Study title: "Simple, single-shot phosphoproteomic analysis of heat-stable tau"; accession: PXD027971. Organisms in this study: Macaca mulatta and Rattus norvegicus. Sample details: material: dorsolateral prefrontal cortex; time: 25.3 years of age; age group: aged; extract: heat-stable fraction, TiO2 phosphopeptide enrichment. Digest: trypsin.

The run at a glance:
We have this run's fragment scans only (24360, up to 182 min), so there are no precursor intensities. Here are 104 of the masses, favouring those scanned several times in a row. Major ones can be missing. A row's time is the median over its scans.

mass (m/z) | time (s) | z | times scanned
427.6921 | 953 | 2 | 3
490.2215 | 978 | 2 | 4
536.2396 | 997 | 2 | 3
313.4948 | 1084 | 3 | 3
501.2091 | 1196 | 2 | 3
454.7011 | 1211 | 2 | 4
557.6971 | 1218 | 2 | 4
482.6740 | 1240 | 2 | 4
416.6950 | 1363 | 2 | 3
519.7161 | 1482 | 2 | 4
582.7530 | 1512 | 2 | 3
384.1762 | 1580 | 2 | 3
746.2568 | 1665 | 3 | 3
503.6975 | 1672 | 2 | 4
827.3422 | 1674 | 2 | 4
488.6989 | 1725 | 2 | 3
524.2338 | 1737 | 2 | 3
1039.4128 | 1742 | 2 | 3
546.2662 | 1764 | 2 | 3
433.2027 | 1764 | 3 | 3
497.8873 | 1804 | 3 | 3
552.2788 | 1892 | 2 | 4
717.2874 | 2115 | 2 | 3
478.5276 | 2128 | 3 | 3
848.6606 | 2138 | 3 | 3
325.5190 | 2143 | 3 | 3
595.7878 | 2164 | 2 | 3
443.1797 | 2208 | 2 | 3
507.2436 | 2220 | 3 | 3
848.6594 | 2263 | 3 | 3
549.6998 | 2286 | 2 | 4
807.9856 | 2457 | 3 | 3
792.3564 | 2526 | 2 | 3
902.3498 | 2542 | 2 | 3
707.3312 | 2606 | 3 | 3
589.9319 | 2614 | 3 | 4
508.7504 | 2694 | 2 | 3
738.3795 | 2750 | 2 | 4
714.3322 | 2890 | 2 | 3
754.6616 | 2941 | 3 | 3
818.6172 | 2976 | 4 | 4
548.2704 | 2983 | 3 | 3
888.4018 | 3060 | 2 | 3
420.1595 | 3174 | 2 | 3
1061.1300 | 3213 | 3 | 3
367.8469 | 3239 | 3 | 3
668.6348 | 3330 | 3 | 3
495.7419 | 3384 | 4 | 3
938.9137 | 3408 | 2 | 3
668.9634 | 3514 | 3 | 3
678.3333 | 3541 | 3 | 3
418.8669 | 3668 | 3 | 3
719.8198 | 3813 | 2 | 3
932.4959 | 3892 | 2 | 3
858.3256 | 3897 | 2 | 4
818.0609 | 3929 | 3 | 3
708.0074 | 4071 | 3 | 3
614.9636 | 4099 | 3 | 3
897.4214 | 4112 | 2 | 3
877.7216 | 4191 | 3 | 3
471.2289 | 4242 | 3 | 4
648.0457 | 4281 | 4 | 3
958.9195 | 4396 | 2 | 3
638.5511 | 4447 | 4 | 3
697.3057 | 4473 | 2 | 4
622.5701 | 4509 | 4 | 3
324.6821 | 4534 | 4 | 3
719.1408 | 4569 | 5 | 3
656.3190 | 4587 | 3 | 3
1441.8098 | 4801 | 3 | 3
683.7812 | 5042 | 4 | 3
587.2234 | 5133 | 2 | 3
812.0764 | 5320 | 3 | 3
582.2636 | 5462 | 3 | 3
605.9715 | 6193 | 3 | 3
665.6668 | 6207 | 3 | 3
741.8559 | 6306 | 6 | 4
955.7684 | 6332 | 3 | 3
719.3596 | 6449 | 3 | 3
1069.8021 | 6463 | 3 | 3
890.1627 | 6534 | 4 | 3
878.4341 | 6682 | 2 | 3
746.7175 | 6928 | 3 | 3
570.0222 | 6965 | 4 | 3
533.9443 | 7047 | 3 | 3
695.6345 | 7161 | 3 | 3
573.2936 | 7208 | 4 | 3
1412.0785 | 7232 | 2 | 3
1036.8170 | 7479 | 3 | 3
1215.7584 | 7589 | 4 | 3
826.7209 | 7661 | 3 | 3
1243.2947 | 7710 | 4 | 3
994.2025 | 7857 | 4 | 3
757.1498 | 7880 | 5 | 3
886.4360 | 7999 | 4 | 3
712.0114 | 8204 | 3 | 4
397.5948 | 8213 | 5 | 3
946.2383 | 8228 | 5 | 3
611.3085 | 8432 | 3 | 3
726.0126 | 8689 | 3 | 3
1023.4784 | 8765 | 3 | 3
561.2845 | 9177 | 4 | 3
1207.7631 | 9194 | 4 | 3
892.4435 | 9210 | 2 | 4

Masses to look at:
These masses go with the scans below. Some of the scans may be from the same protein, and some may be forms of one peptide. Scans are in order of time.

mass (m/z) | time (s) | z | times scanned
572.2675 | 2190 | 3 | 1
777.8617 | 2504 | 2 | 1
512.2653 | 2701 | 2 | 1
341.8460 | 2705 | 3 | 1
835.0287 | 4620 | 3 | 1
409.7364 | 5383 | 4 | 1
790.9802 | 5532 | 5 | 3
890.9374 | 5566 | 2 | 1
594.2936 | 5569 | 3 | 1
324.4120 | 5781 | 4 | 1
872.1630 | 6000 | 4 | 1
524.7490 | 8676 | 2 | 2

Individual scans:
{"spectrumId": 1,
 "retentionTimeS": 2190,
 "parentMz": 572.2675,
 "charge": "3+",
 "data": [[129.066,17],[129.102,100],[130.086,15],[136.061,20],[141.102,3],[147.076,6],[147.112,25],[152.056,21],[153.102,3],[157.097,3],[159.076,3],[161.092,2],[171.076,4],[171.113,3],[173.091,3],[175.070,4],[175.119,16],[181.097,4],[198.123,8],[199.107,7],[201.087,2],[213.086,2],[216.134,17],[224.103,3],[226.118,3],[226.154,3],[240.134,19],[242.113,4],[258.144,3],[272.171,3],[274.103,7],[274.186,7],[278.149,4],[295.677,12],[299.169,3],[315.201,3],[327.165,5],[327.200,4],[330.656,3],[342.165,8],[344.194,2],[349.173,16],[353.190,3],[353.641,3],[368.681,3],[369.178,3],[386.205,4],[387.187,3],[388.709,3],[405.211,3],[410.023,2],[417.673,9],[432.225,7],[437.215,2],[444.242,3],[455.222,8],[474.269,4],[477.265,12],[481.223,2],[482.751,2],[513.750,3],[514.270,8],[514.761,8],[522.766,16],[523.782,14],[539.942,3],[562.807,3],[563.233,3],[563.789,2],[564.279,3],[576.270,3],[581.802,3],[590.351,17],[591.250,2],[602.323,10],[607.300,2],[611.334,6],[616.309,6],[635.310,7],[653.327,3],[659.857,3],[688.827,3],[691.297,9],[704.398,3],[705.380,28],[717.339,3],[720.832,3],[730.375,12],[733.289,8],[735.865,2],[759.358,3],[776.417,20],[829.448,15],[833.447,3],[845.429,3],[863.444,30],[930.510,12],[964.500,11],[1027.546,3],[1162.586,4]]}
Peaks accounted for: {"y1 +K": 147.112, "y3 +SD": 349.173, "y4 +K": 477.265, "y5 +L": 590.351, "y5++": 295.677, "y6 +D": 705.380, "y6++": 353.190, "y7 +A": 776.417, "y7++": 388.709, "y8 +S": 863.444, "y8++": 432.225, "y9 +T": 964.500, "y9++": 482.751, "y11 +PT": 1162.586, "y11++": 581.802, "b2 +GA": 129.066, "b4 +EK": 386.205, "b11++": 563.233, "y1-H2O": 129.102, "y1-NH3": 130.086, "y6-H2O++": 344.194, "y8-H2O": 845.429, "y12-H3PO4++": 616.309, "y13-NH3++": 720.832, "b4-NH3": 369.178, "b5-H3PO4": 455.222, "b7-H3PO4": 653.327, "b7-H2O": 733.289, "b7-H3PO4++": 327.165, "b8-H2O++": 417.673, "b15-H3PO4++": 735.865, "SAD internal": 274.103, "PTTS internal": 387.187, "DLKS internal": 444.242}
Possible identities:
* GAEKS[+79.9663]PTTSADLKSDK | secure
Protein: Brain enriched myelin associated protein 1 (BCAS1, A0A5F8A9E1)

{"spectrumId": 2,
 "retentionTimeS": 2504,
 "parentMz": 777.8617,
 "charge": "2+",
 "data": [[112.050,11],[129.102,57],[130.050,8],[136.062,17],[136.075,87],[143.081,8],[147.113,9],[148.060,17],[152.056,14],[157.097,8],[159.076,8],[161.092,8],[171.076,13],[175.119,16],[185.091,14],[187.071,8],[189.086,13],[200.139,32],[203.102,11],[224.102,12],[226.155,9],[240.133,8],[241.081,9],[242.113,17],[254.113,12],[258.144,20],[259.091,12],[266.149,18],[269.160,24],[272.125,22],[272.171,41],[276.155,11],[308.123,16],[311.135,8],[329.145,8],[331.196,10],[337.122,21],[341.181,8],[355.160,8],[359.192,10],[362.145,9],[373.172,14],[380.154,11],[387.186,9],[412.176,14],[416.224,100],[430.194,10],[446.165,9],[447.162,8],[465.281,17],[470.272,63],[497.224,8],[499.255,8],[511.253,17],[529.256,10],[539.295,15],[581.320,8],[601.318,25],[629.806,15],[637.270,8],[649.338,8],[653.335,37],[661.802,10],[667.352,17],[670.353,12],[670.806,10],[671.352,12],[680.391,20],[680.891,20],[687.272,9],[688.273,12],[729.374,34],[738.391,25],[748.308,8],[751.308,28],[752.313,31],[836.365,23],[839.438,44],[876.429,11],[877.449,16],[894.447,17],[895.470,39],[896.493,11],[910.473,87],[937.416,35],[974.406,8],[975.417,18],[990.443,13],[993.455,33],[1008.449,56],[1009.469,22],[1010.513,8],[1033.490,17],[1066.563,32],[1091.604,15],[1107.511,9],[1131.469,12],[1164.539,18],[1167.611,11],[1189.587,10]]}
Peaks accounted for: {"y1 +R": 175.119, "y2 +P": 272.171, "y4 +PT": 470.272, "y5 +S[+79.9663]": 637.270, "y7 +AQ": 836.365, "y8 +T": 937.416, "y9 +A": 1008.449, "y10 +V": 1107.511, "y11 +G": 1164.539, "b2 +TS": 189.086, "y5-H3PO4": 539.295, "y6-H3PO4": 667.352, "y6-NH3": 748.308, "y7-H3PO4": 738.391, "y8-H3PO4": 839.438, "y9-H3PO4": 910.473, "y9-H2O": 990.443, "y11-H3PO4": 1066.563, "y12-H3PO4": 1167.611, "b2-H2O": 171.076, "b3-H2O": 272.125, "b4-H2O": 373.172, "b5-H2O": 430.194, "b6-H2O": 529.256, "a2": 161.092, "TGV-H2O internal": 240.133, "TGV internal": 258.144, "TTGV internal": 359.192}
Possible identities:
* TSTTGVATAQS[+79.9663]PTPR | probable
Protein: LIM domain only protein 7 isoform 2 (LMO7, H9FUD1)

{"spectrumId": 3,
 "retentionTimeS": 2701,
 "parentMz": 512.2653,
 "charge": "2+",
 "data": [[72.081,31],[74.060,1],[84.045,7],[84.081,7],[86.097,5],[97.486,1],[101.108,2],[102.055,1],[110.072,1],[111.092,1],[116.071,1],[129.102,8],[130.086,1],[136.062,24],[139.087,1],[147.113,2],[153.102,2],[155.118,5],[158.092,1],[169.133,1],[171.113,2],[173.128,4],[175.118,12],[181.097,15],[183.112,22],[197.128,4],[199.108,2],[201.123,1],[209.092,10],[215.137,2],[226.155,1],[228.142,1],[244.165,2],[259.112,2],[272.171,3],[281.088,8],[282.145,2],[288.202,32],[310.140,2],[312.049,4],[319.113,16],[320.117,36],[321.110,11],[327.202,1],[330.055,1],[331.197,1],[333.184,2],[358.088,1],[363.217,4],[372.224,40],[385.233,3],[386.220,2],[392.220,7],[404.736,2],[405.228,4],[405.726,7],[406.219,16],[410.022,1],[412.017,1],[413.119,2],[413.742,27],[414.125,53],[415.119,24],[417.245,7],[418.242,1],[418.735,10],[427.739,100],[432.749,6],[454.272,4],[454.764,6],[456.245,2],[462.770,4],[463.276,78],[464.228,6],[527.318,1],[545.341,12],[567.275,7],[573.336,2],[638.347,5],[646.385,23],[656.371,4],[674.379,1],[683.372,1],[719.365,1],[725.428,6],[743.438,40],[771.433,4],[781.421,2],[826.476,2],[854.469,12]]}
Peaks accounted for: {"y1 +R": 175.118, "y2 +L": 288.202, "y3 +E": 417.245, "y4 +K": 545.341, "y5 +T": 646.385, "y6 +P": 743.438, "y6++": 372.224, "b2 +VT[+79.9663]": 281.088, "y1-NH3": 158.092, "y6-H2O": 725.428, "y6-H2O++": 363.217, "y7-H3PO4": 826.476, "y7-H3PO4++": 413.742, "b2-H3PO4": 183.112, "b6-H3PO4": 638.347, "prec-H3PO4++": 463.276, "PT-CO internal": 171.113, "PT-H2O internal": 181.097, "PT internal": 199.108, "PTK internal": 327.202, "PTKE internal": 456.245, "immonium V": 72.081, "immonium T": 74.060, "immonium E-H2O": 84.045, "immonium K-NH3": 84.081, "immonium L/I": 86.097, "immonium K": 101.108, "immonium E": 102.055}
Possible identities:
* VT[+79.9663]PTKELR | secure
Protein: Amphiphysin (AMPH, F7GZS4)

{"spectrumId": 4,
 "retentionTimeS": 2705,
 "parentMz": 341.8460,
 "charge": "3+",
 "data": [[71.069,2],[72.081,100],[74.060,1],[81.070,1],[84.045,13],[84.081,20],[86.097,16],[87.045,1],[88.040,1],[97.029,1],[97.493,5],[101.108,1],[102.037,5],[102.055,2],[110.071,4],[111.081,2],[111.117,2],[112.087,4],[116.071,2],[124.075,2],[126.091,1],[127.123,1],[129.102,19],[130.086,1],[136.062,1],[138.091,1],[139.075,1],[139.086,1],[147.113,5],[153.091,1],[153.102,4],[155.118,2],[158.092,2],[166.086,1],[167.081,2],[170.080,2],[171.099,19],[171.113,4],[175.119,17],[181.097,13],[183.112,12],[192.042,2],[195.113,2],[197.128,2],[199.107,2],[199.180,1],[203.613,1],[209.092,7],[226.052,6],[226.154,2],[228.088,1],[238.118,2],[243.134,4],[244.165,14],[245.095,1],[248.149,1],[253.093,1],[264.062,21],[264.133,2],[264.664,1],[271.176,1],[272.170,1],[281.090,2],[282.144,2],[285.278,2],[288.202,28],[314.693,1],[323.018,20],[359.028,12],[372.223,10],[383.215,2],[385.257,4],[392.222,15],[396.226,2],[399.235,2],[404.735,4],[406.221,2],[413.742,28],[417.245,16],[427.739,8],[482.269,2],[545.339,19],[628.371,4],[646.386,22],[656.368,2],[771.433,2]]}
The same neutral mass as scan 3, in a different charge state and at about the same time. The peaks in common include that scan's b2, y1, y2, y3, y4, y5 and y6++.
Peaks accounted for: {"y1 +R": 175.119, "y2 +L": 288.202, "y3 +E": 417.245, "y4 +K": 545.339, "y5 +T": 646.386, "y6++ +P": 372.223, "b2 +VT[+79.9663]": 281.090, "y1-NH3": 158.092, "y2-NH3": 271.176, "y3-H2O": 399.235, "y4-NH3++": 264.664, "y5-H2O": 628.371, "y5-H2O++": 314.693, "y7-H3PO4++": 413.742, "b2-H3PO4": 183.112, "a2": 253.093, "PT-CO internal": 171.113, "PT-H2O internal": 181.097, "PT internal": 199.107, "EL internal": 243.134, "immonium V": 72.081, "immonium T": 74.060, "immonium E-H2O": 84.045, "immonium K-NH3": 84.081, "immonium L/I": 86.097, "immonium K": 101.108, "immonium E": 102.055, "immonium R-NH3": 112.087}
Possible identities:
* VT[+79.9663]PTKELR | secure
Protein: Amphiphysin (AMPH, F7GZS4)

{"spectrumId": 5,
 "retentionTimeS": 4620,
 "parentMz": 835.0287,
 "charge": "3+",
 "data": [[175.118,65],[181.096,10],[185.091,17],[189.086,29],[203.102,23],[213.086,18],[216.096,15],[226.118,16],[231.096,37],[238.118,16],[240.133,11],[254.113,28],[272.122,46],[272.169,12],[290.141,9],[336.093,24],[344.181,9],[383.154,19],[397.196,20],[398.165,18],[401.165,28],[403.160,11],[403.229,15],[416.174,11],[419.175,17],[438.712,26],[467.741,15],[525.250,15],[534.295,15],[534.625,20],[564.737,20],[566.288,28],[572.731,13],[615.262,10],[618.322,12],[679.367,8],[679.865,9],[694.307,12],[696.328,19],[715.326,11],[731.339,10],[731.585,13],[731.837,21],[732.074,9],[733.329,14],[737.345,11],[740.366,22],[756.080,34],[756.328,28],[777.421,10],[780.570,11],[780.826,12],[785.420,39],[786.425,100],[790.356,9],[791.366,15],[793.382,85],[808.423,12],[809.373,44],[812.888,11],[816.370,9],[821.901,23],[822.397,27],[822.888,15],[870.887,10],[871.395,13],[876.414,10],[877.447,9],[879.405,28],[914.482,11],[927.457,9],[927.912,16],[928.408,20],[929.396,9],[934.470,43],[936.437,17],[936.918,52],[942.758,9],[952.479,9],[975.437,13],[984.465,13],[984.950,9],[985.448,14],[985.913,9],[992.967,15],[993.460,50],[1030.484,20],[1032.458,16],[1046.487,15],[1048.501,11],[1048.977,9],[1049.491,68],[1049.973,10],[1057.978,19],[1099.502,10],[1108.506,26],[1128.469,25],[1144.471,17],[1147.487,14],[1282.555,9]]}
Peaks accounted for: {"y1 +R": 175.118, "y2 +D": 290.141, "y3 +L": 403.229, "y4 +Y": 566.288, "y6 +NK": 808.423, "y7 +S[+79.9663]": 975.437, "y8 +G": 1032.458, "y9 +N[+0.9840]": 1147.487, "y14++": 870.887, "y15++ +D": 928.408, "y16++ +D": 985.913, "b2 +ST": 189.086, "b4 +TE": 419.175, "y7-H3PO4": 877.447, "y8-H3PO4": 934.470, "y8-H3PO4++": 467.741, "y9-H3PO4": 1049.491, "y9-H3PO4++": 525.250, "y13-H3PO4++": 740.366, "y13-NH3++": 780.826, "y14-H3PO4++": 821.901, "y15-H3PO4++": 879.405, "y16-H3PO4++": 936.918, "y17-H3PO4++": 993.460, "y19-H3PO4++": 1108.506, "b3-H2O": 272.122, "b4-H2O": 401.165, "b19-H3PO4++": 1057.978, "TEL internal": 344.181, "y14-H3PO4++ isotope": 822.397, "y14++ isotope": 871.395}
Possible identities:
* STTELDDYSTNKN[+0.9840]GS[+79.9663]NKYLDR picked at isotope +1 | probable
Protein: LIM domain only protein 7 isoform 2 (LMO7, H9FUD1)

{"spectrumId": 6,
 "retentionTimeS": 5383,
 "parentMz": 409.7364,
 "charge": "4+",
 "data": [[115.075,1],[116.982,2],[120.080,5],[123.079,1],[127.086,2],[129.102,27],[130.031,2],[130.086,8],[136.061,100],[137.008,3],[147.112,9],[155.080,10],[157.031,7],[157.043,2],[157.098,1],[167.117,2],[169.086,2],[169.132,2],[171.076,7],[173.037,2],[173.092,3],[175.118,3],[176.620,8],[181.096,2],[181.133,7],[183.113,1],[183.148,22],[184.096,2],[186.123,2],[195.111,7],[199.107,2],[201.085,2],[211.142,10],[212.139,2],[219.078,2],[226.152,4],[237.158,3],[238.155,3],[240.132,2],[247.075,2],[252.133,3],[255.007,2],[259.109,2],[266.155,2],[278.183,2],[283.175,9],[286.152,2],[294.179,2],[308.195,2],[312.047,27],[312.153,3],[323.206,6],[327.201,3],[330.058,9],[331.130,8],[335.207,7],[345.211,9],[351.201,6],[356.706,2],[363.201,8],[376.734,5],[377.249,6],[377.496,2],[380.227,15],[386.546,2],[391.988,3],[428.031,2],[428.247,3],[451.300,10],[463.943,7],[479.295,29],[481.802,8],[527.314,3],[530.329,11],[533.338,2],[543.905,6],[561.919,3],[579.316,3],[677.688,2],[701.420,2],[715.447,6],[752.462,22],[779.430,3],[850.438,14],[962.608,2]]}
Peaks accounted for: {"y1 +K": 147.112, "y3 +PT": 345.211, "y7": 850.438, "y10++ +PPL": 579.316, "y10+++": 386.546, "b2 +KG": 186.123, "b3 +P": 283.175, "b4 +P": 380.227, "b5 +V": 479.295, "y1-H2O": 129.102, "y1-NH3": 130.086, "y3-H2O": 327.201, "y4-H3PO4": 428.247, "y5-H3PO4": 527.314, "y7-H3PO4": 752.462, "y7-H3PO4++": 376.734, "y9-H3PO4++": 481.802, "y10-H3PO4++": 530.329, "b4-NH3": 363.201, "a5": 451.300, "GPP internal": 252.133, "PPV internal": 294.179, "PPL internal": 308.195, "GPPV internal": 351.201, "PPLPK internal": 533.338}
Possible identities:
* KGPPVPPLPKVT[+79.9663]PTK | secure
Protein: Amphiphysin (AMPH, F7GZS4)

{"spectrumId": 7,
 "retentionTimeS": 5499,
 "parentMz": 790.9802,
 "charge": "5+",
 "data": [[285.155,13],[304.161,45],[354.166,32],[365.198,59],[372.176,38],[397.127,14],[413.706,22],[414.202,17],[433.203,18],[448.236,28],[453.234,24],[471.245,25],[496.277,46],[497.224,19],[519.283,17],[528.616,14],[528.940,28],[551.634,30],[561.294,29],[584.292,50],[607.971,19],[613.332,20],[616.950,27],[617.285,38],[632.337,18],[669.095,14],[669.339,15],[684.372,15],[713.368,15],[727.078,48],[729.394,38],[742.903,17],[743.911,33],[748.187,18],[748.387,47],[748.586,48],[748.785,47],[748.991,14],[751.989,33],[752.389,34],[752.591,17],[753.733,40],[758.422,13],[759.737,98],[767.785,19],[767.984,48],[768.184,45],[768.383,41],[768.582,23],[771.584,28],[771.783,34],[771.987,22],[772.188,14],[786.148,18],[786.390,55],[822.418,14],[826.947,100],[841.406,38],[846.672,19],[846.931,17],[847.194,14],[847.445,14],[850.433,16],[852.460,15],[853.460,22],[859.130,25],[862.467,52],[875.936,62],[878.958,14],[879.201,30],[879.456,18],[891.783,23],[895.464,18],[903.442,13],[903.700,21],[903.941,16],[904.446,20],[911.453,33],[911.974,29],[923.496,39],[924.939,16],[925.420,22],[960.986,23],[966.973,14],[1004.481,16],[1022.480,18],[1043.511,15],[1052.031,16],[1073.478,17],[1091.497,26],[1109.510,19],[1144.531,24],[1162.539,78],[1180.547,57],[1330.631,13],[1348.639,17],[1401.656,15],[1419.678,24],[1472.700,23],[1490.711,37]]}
Peaks accounted for: no assignments
Possible identities: unassigned

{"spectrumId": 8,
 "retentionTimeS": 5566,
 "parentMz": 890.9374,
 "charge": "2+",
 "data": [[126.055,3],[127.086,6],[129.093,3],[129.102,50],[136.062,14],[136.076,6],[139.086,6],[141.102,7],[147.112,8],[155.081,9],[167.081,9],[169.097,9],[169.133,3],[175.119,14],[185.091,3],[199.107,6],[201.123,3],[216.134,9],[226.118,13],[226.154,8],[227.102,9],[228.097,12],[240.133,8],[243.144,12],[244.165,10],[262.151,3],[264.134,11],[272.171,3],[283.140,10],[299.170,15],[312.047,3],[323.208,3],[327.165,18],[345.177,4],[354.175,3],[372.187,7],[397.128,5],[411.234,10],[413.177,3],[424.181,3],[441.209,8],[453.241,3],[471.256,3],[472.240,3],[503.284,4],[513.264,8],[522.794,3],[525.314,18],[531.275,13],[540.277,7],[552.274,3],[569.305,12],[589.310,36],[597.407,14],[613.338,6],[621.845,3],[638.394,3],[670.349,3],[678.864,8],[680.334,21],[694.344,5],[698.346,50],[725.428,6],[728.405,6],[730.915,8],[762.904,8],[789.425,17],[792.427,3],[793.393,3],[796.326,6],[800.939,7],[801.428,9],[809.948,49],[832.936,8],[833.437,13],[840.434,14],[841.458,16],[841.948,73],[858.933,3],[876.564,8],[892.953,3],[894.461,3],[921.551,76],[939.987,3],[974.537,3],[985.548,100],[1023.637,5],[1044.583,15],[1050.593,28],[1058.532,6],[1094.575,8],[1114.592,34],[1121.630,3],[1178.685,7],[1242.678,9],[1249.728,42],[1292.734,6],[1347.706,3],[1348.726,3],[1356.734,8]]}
Peaks accounted for: {"y1 +R": 175.119, "y5": 589.310, "y7 +SL": 789.425, "y9 +PV": 985.548, "y10 +E": 1114.592, "y11 +K": 1242.678, "y11++": 621.845, "y12 +N": 1356.734, "y12++": 678.864, "y13++ +V": 728.405, "b7": 796.326, "y5-CH4SO": 525.314, "y6-CH4SO": 638.394, "y7-CH4SO": 725.428, "y9-CH4SO": 921.551, "y10-CH4SO": 1050.593, "y11-CH4SO": 1178.685, "y11-NH3++": 613.338, "y12-CH4SO": 1292.734, "y12-NH3++": 670.349, "y14-H2O++": 762.904, "b3-H3PO4": 228.097, "b4-H3PO4": 327.165, "b5-H3PO4": 441.209, "b6-H3PO4": 569.305, "b7-H3PO4": 698.346, "b9-H3PO4": 894.461, "b11-H3PO4": 1094.575, "prec-H3PO4++": 841.948, "prec-CH4SO++": 858.933, "NKE-H2O internal": 354.175, "NKE internal": 372.187, "VNKE internal": 471.256}
Possible identities:
* S[+79.9663]ASVNKEPVSLPGIM[+15.9949]R | favoured
* SAS[+79.9663]VNKEPVSLPGIM[+15.9949]R | outside chance
The peaks do not settle the modification site.
Protein: LIM domain only protein 7 isoform 2 (LMO7, H9FUD1)

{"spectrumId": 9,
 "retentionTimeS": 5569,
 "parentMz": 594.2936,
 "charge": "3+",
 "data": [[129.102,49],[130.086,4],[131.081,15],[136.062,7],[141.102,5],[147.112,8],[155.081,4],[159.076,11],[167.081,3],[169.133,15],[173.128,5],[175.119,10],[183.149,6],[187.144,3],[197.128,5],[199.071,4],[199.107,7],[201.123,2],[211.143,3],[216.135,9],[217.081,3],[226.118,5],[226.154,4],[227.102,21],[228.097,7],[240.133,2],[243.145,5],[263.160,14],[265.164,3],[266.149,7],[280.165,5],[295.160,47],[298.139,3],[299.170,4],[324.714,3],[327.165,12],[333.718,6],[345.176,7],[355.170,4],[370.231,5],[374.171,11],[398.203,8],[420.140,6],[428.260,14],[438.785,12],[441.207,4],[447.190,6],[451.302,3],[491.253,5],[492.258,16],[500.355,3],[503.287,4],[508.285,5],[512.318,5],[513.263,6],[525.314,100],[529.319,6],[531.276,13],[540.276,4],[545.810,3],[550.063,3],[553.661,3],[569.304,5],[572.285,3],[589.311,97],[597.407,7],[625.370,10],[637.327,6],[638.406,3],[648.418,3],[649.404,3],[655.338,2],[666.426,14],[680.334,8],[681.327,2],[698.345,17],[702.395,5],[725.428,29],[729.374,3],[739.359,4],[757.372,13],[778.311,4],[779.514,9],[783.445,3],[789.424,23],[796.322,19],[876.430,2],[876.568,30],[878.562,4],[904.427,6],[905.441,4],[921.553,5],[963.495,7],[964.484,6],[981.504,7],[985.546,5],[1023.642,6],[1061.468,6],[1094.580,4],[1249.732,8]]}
Peaks accounted for: {"y1 +R": 175.119, "y4 +GIM[+15.9949]": 492.258, "y5 +P": 589.311, "y5++": 295.160, "y6 +L": 702.395, "y7 +S": 789.424, "y9 +PV": 985.546, "b2 +SA": 159.076, "b7": 796.322, "b8++ +P": 447.190, "y4-CH4SO": 428.260, "y5-CH4SO": 525.314, "y5-NH3": 572.285, "y5-CH4SO++": 263.160, "y7-CH4SO": 725.428, "y9-CH4SO": 921.553, "b3-H3PO4": 228.097, "b4-H3PO4": 327.165, "b5-H3PO4": 441.207, "b6-H3PO4": 569.304, "b7-H3PO4": 698.345, "b7-H2O": 778.311, "b8-H3PO4++": 398.203, "b10-H3PO4": 981.504, "b10-H2O": 1061.468, "b10-H3PO4++": 491.253, "b11-H3PO4": 1094.580, "a2": 131.081}
Possible identities:
* SAS[+79.9663]VNKEPVSLPGIM[+15.9949]R | probable
* S[+79.9663]ASVNKEPVSLPGIM[+15.9949]R | outside chance
The peaks do not settle the modification site.
Protein: LIM domain only protein 7 isoform 2 (LMO7, H9FUD1)

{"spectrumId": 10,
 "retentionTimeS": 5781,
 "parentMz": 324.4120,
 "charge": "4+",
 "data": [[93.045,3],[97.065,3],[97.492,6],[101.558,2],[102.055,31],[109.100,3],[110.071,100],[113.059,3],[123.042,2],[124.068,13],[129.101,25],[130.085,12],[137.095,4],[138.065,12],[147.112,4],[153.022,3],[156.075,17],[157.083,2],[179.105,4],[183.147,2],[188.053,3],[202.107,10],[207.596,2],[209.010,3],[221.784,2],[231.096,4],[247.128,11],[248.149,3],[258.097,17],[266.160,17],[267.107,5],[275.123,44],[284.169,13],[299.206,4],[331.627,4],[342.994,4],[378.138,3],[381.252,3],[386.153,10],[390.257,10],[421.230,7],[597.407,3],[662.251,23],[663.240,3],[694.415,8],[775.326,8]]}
Peaks accounted for: {"y1 +K": 147.112, "y2 +H": 284.169, "y3 +H": 421.230, "b2 +HH": 275.123, "b2++": 138.065, "b4++ +EE": 267.107, "b5 +E": 662.251, "b5++": 331.627, "b6 +I": 775.326, "y1-H2O": 129.101, "y1-NH3": 130.085, "y2-H2O": 266.160, "b3-H2O": 386.153, "b4-H2O++": 258.097, "a2": 247.128, "immonium E": 102.055, "immonium H": 110.071}
Possible identities:
* HHEEEIVHHK | secure
Protein: ATPase inhibitor, mitochondrial (ATP5IF1, F6ZXX7)

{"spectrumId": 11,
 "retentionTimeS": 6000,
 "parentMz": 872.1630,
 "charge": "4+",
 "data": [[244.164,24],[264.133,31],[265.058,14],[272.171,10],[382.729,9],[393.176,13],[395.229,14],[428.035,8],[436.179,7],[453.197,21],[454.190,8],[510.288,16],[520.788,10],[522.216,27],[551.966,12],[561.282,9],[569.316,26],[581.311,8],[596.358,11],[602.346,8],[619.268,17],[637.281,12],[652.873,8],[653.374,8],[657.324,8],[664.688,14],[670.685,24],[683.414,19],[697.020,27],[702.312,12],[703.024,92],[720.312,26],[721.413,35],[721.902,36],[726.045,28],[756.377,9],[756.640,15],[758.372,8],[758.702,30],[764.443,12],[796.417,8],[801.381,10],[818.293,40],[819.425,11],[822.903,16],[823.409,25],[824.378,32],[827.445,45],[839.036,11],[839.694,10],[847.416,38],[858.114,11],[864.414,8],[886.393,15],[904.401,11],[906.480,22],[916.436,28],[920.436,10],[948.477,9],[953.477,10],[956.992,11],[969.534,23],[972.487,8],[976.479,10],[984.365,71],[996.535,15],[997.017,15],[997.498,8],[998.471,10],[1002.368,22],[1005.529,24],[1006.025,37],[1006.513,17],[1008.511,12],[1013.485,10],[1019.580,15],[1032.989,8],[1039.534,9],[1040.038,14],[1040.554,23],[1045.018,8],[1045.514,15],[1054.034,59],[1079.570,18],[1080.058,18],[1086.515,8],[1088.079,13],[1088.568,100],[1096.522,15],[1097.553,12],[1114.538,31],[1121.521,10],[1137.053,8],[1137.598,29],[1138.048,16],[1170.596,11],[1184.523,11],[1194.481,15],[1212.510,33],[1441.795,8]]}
Peaks accounted for: {"y2 +PR": 272.171, "y5 +PAR": 596.358, "y7 +PA": 764.443, "y7++": 382.729, "y10 +PAS": 1019.580, "y10++": 510.288, "y12++ +LA": 602.346, "y13++ +T": 652.873, "y14 +H": 1441.795, "y14++": 721.413, "y16++ +PN[+0.9840]": 827.445, "y16+++": 551.966, "y18++ +AS": 906.480, "y20++ +PT[+79.9663]": 1045.514, "y22+++ +PS": 758.702, "y29+++": 1008.511, "b7": 818.293, "b9 +PS": 1002.368, "b11 +PL": 1212.510, "y20-H3PO4++": 996.535, "y21-H3PO4++": 1040.038, "y22-H3PO4++": 1088.568, "b7-H3PO4": 720.312, "b9-H3PO4": 904.401, "b9-H2O": 984.365, "b11-H3PO4": 1114.538, "a11": 1184.523, "PSPL internal": 395.229, "PPEE internal": 453.197, "PSPPEE internal": 637.281, "y13++ isotope": 653.374}
Possible identities:
* T[+79.9663]PSPPEEPSPLPSPT[+79.9663]ASPN[+0.9840]HTLAPASPAPARPR | favoured
* T[+79.9663]PSPPEEPSPLPSPTAS[+79.9663]PNHTLAPASPAPARPR picked at isotope +1 | outside chance
* TPS[+79.9663]PPEEPSPLPSPTAS[+79.9663]PNHTLAPASPAPARPR picked at isotope +1 | outside chance
Protein: Amphiphysin (AMPH, F7GZS4)

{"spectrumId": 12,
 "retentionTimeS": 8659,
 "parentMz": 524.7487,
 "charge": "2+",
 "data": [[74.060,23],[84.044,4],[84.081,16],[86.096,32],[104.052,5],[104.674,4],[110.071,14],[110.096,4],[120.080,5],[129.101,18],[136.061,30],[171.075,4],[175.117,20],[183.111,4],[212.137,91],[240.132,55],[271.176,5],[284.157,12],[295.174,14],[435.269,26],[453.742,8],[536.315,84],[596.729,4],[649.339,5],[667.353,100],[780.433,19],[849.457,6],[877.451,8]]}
Peaks accounted for: {"y1 +R": 175.117, "y3 +FL": 435.269, "y4 +T": 536.315, "y5 +M": 667.353, "y6 +L": 780.433, "y2-NH3": 271.176, "y5-H2O": 649.339, "y7-H3PO4": 849.457, "b2-H3PO4": 171.075, "b3-H3PO4": 284.157, "a1": 74.060, "immonium L/I": 86.096, "immonium M": 104.052, "immonium F": 120.080}
Possible identities:
* TS[+79.9663]LMTFLR | probable
* T[+79.9663]SLMTFLR | outside chance
The peaks do not settle the modification site.
Protein: Brain enriched myelin associated protein 1 (BCAS1, A0A5F8A9E1)

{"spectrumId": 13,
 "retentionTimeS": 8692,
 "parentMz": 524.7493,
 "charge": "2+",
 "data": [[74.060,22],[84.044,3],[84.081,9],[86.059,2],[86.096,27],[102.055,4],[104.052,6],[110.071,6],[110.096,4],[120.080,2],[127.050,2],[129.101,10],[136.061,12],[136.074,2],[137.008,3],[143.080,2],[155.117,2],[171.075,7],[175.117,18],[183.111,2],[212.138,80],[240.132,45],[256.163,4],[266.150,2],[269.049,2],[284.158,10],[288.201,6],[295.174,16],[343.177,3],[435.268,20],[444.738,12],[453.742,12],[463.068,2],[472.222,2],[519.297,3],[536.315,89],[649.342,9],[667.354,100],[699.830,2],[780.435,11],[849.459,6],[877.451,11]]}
The same precursor as scan 12. The peaks in common include scan 12's y1, y3, y4, y5 and y6.
Peaks accounted for: {"y1 +R": 175.117, "y2 +L": 288.201, "y3 +F": 435.268, "y4 +T": 536.315, "y5 +M": 667.354, "y6 +L": 780.435, "b2 +TS[+79.9663]": 269.049, "y5-H2O": 649.342, "y7-H3PO4": 849.459, "b2-H3PO4": 171.075, "b3-H3PO4": 284.158, "a1": 74.060, "immonium L/I": 86.096, "immonium M": 104.052, "immonium F": 120.080}
Possible identities:
* TS[+79.9663]LMTFLR | probable
Protein: Brain enriched myelin associated protein 1 (BCAS1, A0A5F8A9E1)

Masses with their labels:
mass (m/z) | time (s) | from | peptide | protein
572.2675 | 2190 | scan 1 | GAEKS[+79.9663]PTTSADLKSDK | BCAS1
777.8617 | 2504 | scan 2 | TSTTGVATAQS[+79.9663]PTPR | LMO7
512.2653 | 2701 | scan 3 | VT[+79.9663]PTKELR | AMPH
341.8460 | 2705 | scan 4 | VT[+79.9663]PTKELR | AMPH
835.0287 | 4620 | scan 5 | STTELDDYSTNKN[+0.9840]GS[+79.9663]NKYLDR picked at isotope +1 | LMO7
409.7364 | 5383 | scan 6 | KGPPVPPLPKVT[+79.9663]PTK | AMPH
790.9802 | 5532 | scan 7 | unlabelled | -
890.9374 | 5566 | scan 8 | S[+79.9663]ASVNKEPVSLPGIM[+15.9949]R (site uncertain) | LMO7
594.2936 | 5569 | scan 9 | SAS[+79.9663]VNKEPVSLPGIM[+15.9949]R (site uncertain) | LMO7
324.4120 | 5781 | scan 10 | HHEEEIVHHK | ATP5IF1
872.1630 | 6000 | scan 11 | T[+79.9663]PSPPEEPSPLPSPT[+79.9663]ASPN[+0.9840]HTLAPASPAPARPR (modification uncertain) | AMPH
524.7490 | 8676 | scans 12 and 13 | TS[+79.9663]LMTFLR | BCAS1

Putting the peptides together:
- Scans 1, 12 and 13: 2 peptides of Brain enriched myelin associated protein 1 (BCAS1, A0A5F8A9E1). These scans cover residues 355-370 and 486-493 of its 650 residues.
- Scans 2, 5, 8 and 9: 3 peptides of LIM domain only protein 7 isoform 2 (LMO7, H9FUD1). These scans cover residues 1138-1158, 1206-1221 and 1291-1305 of its 1385 residues.
- Scans 3, 4, 6 and 11: 3 peptides of Amphiphysin (AMPH, F7GZS4). These scans cover residues 260-292 and 299-316 of its 694 residues.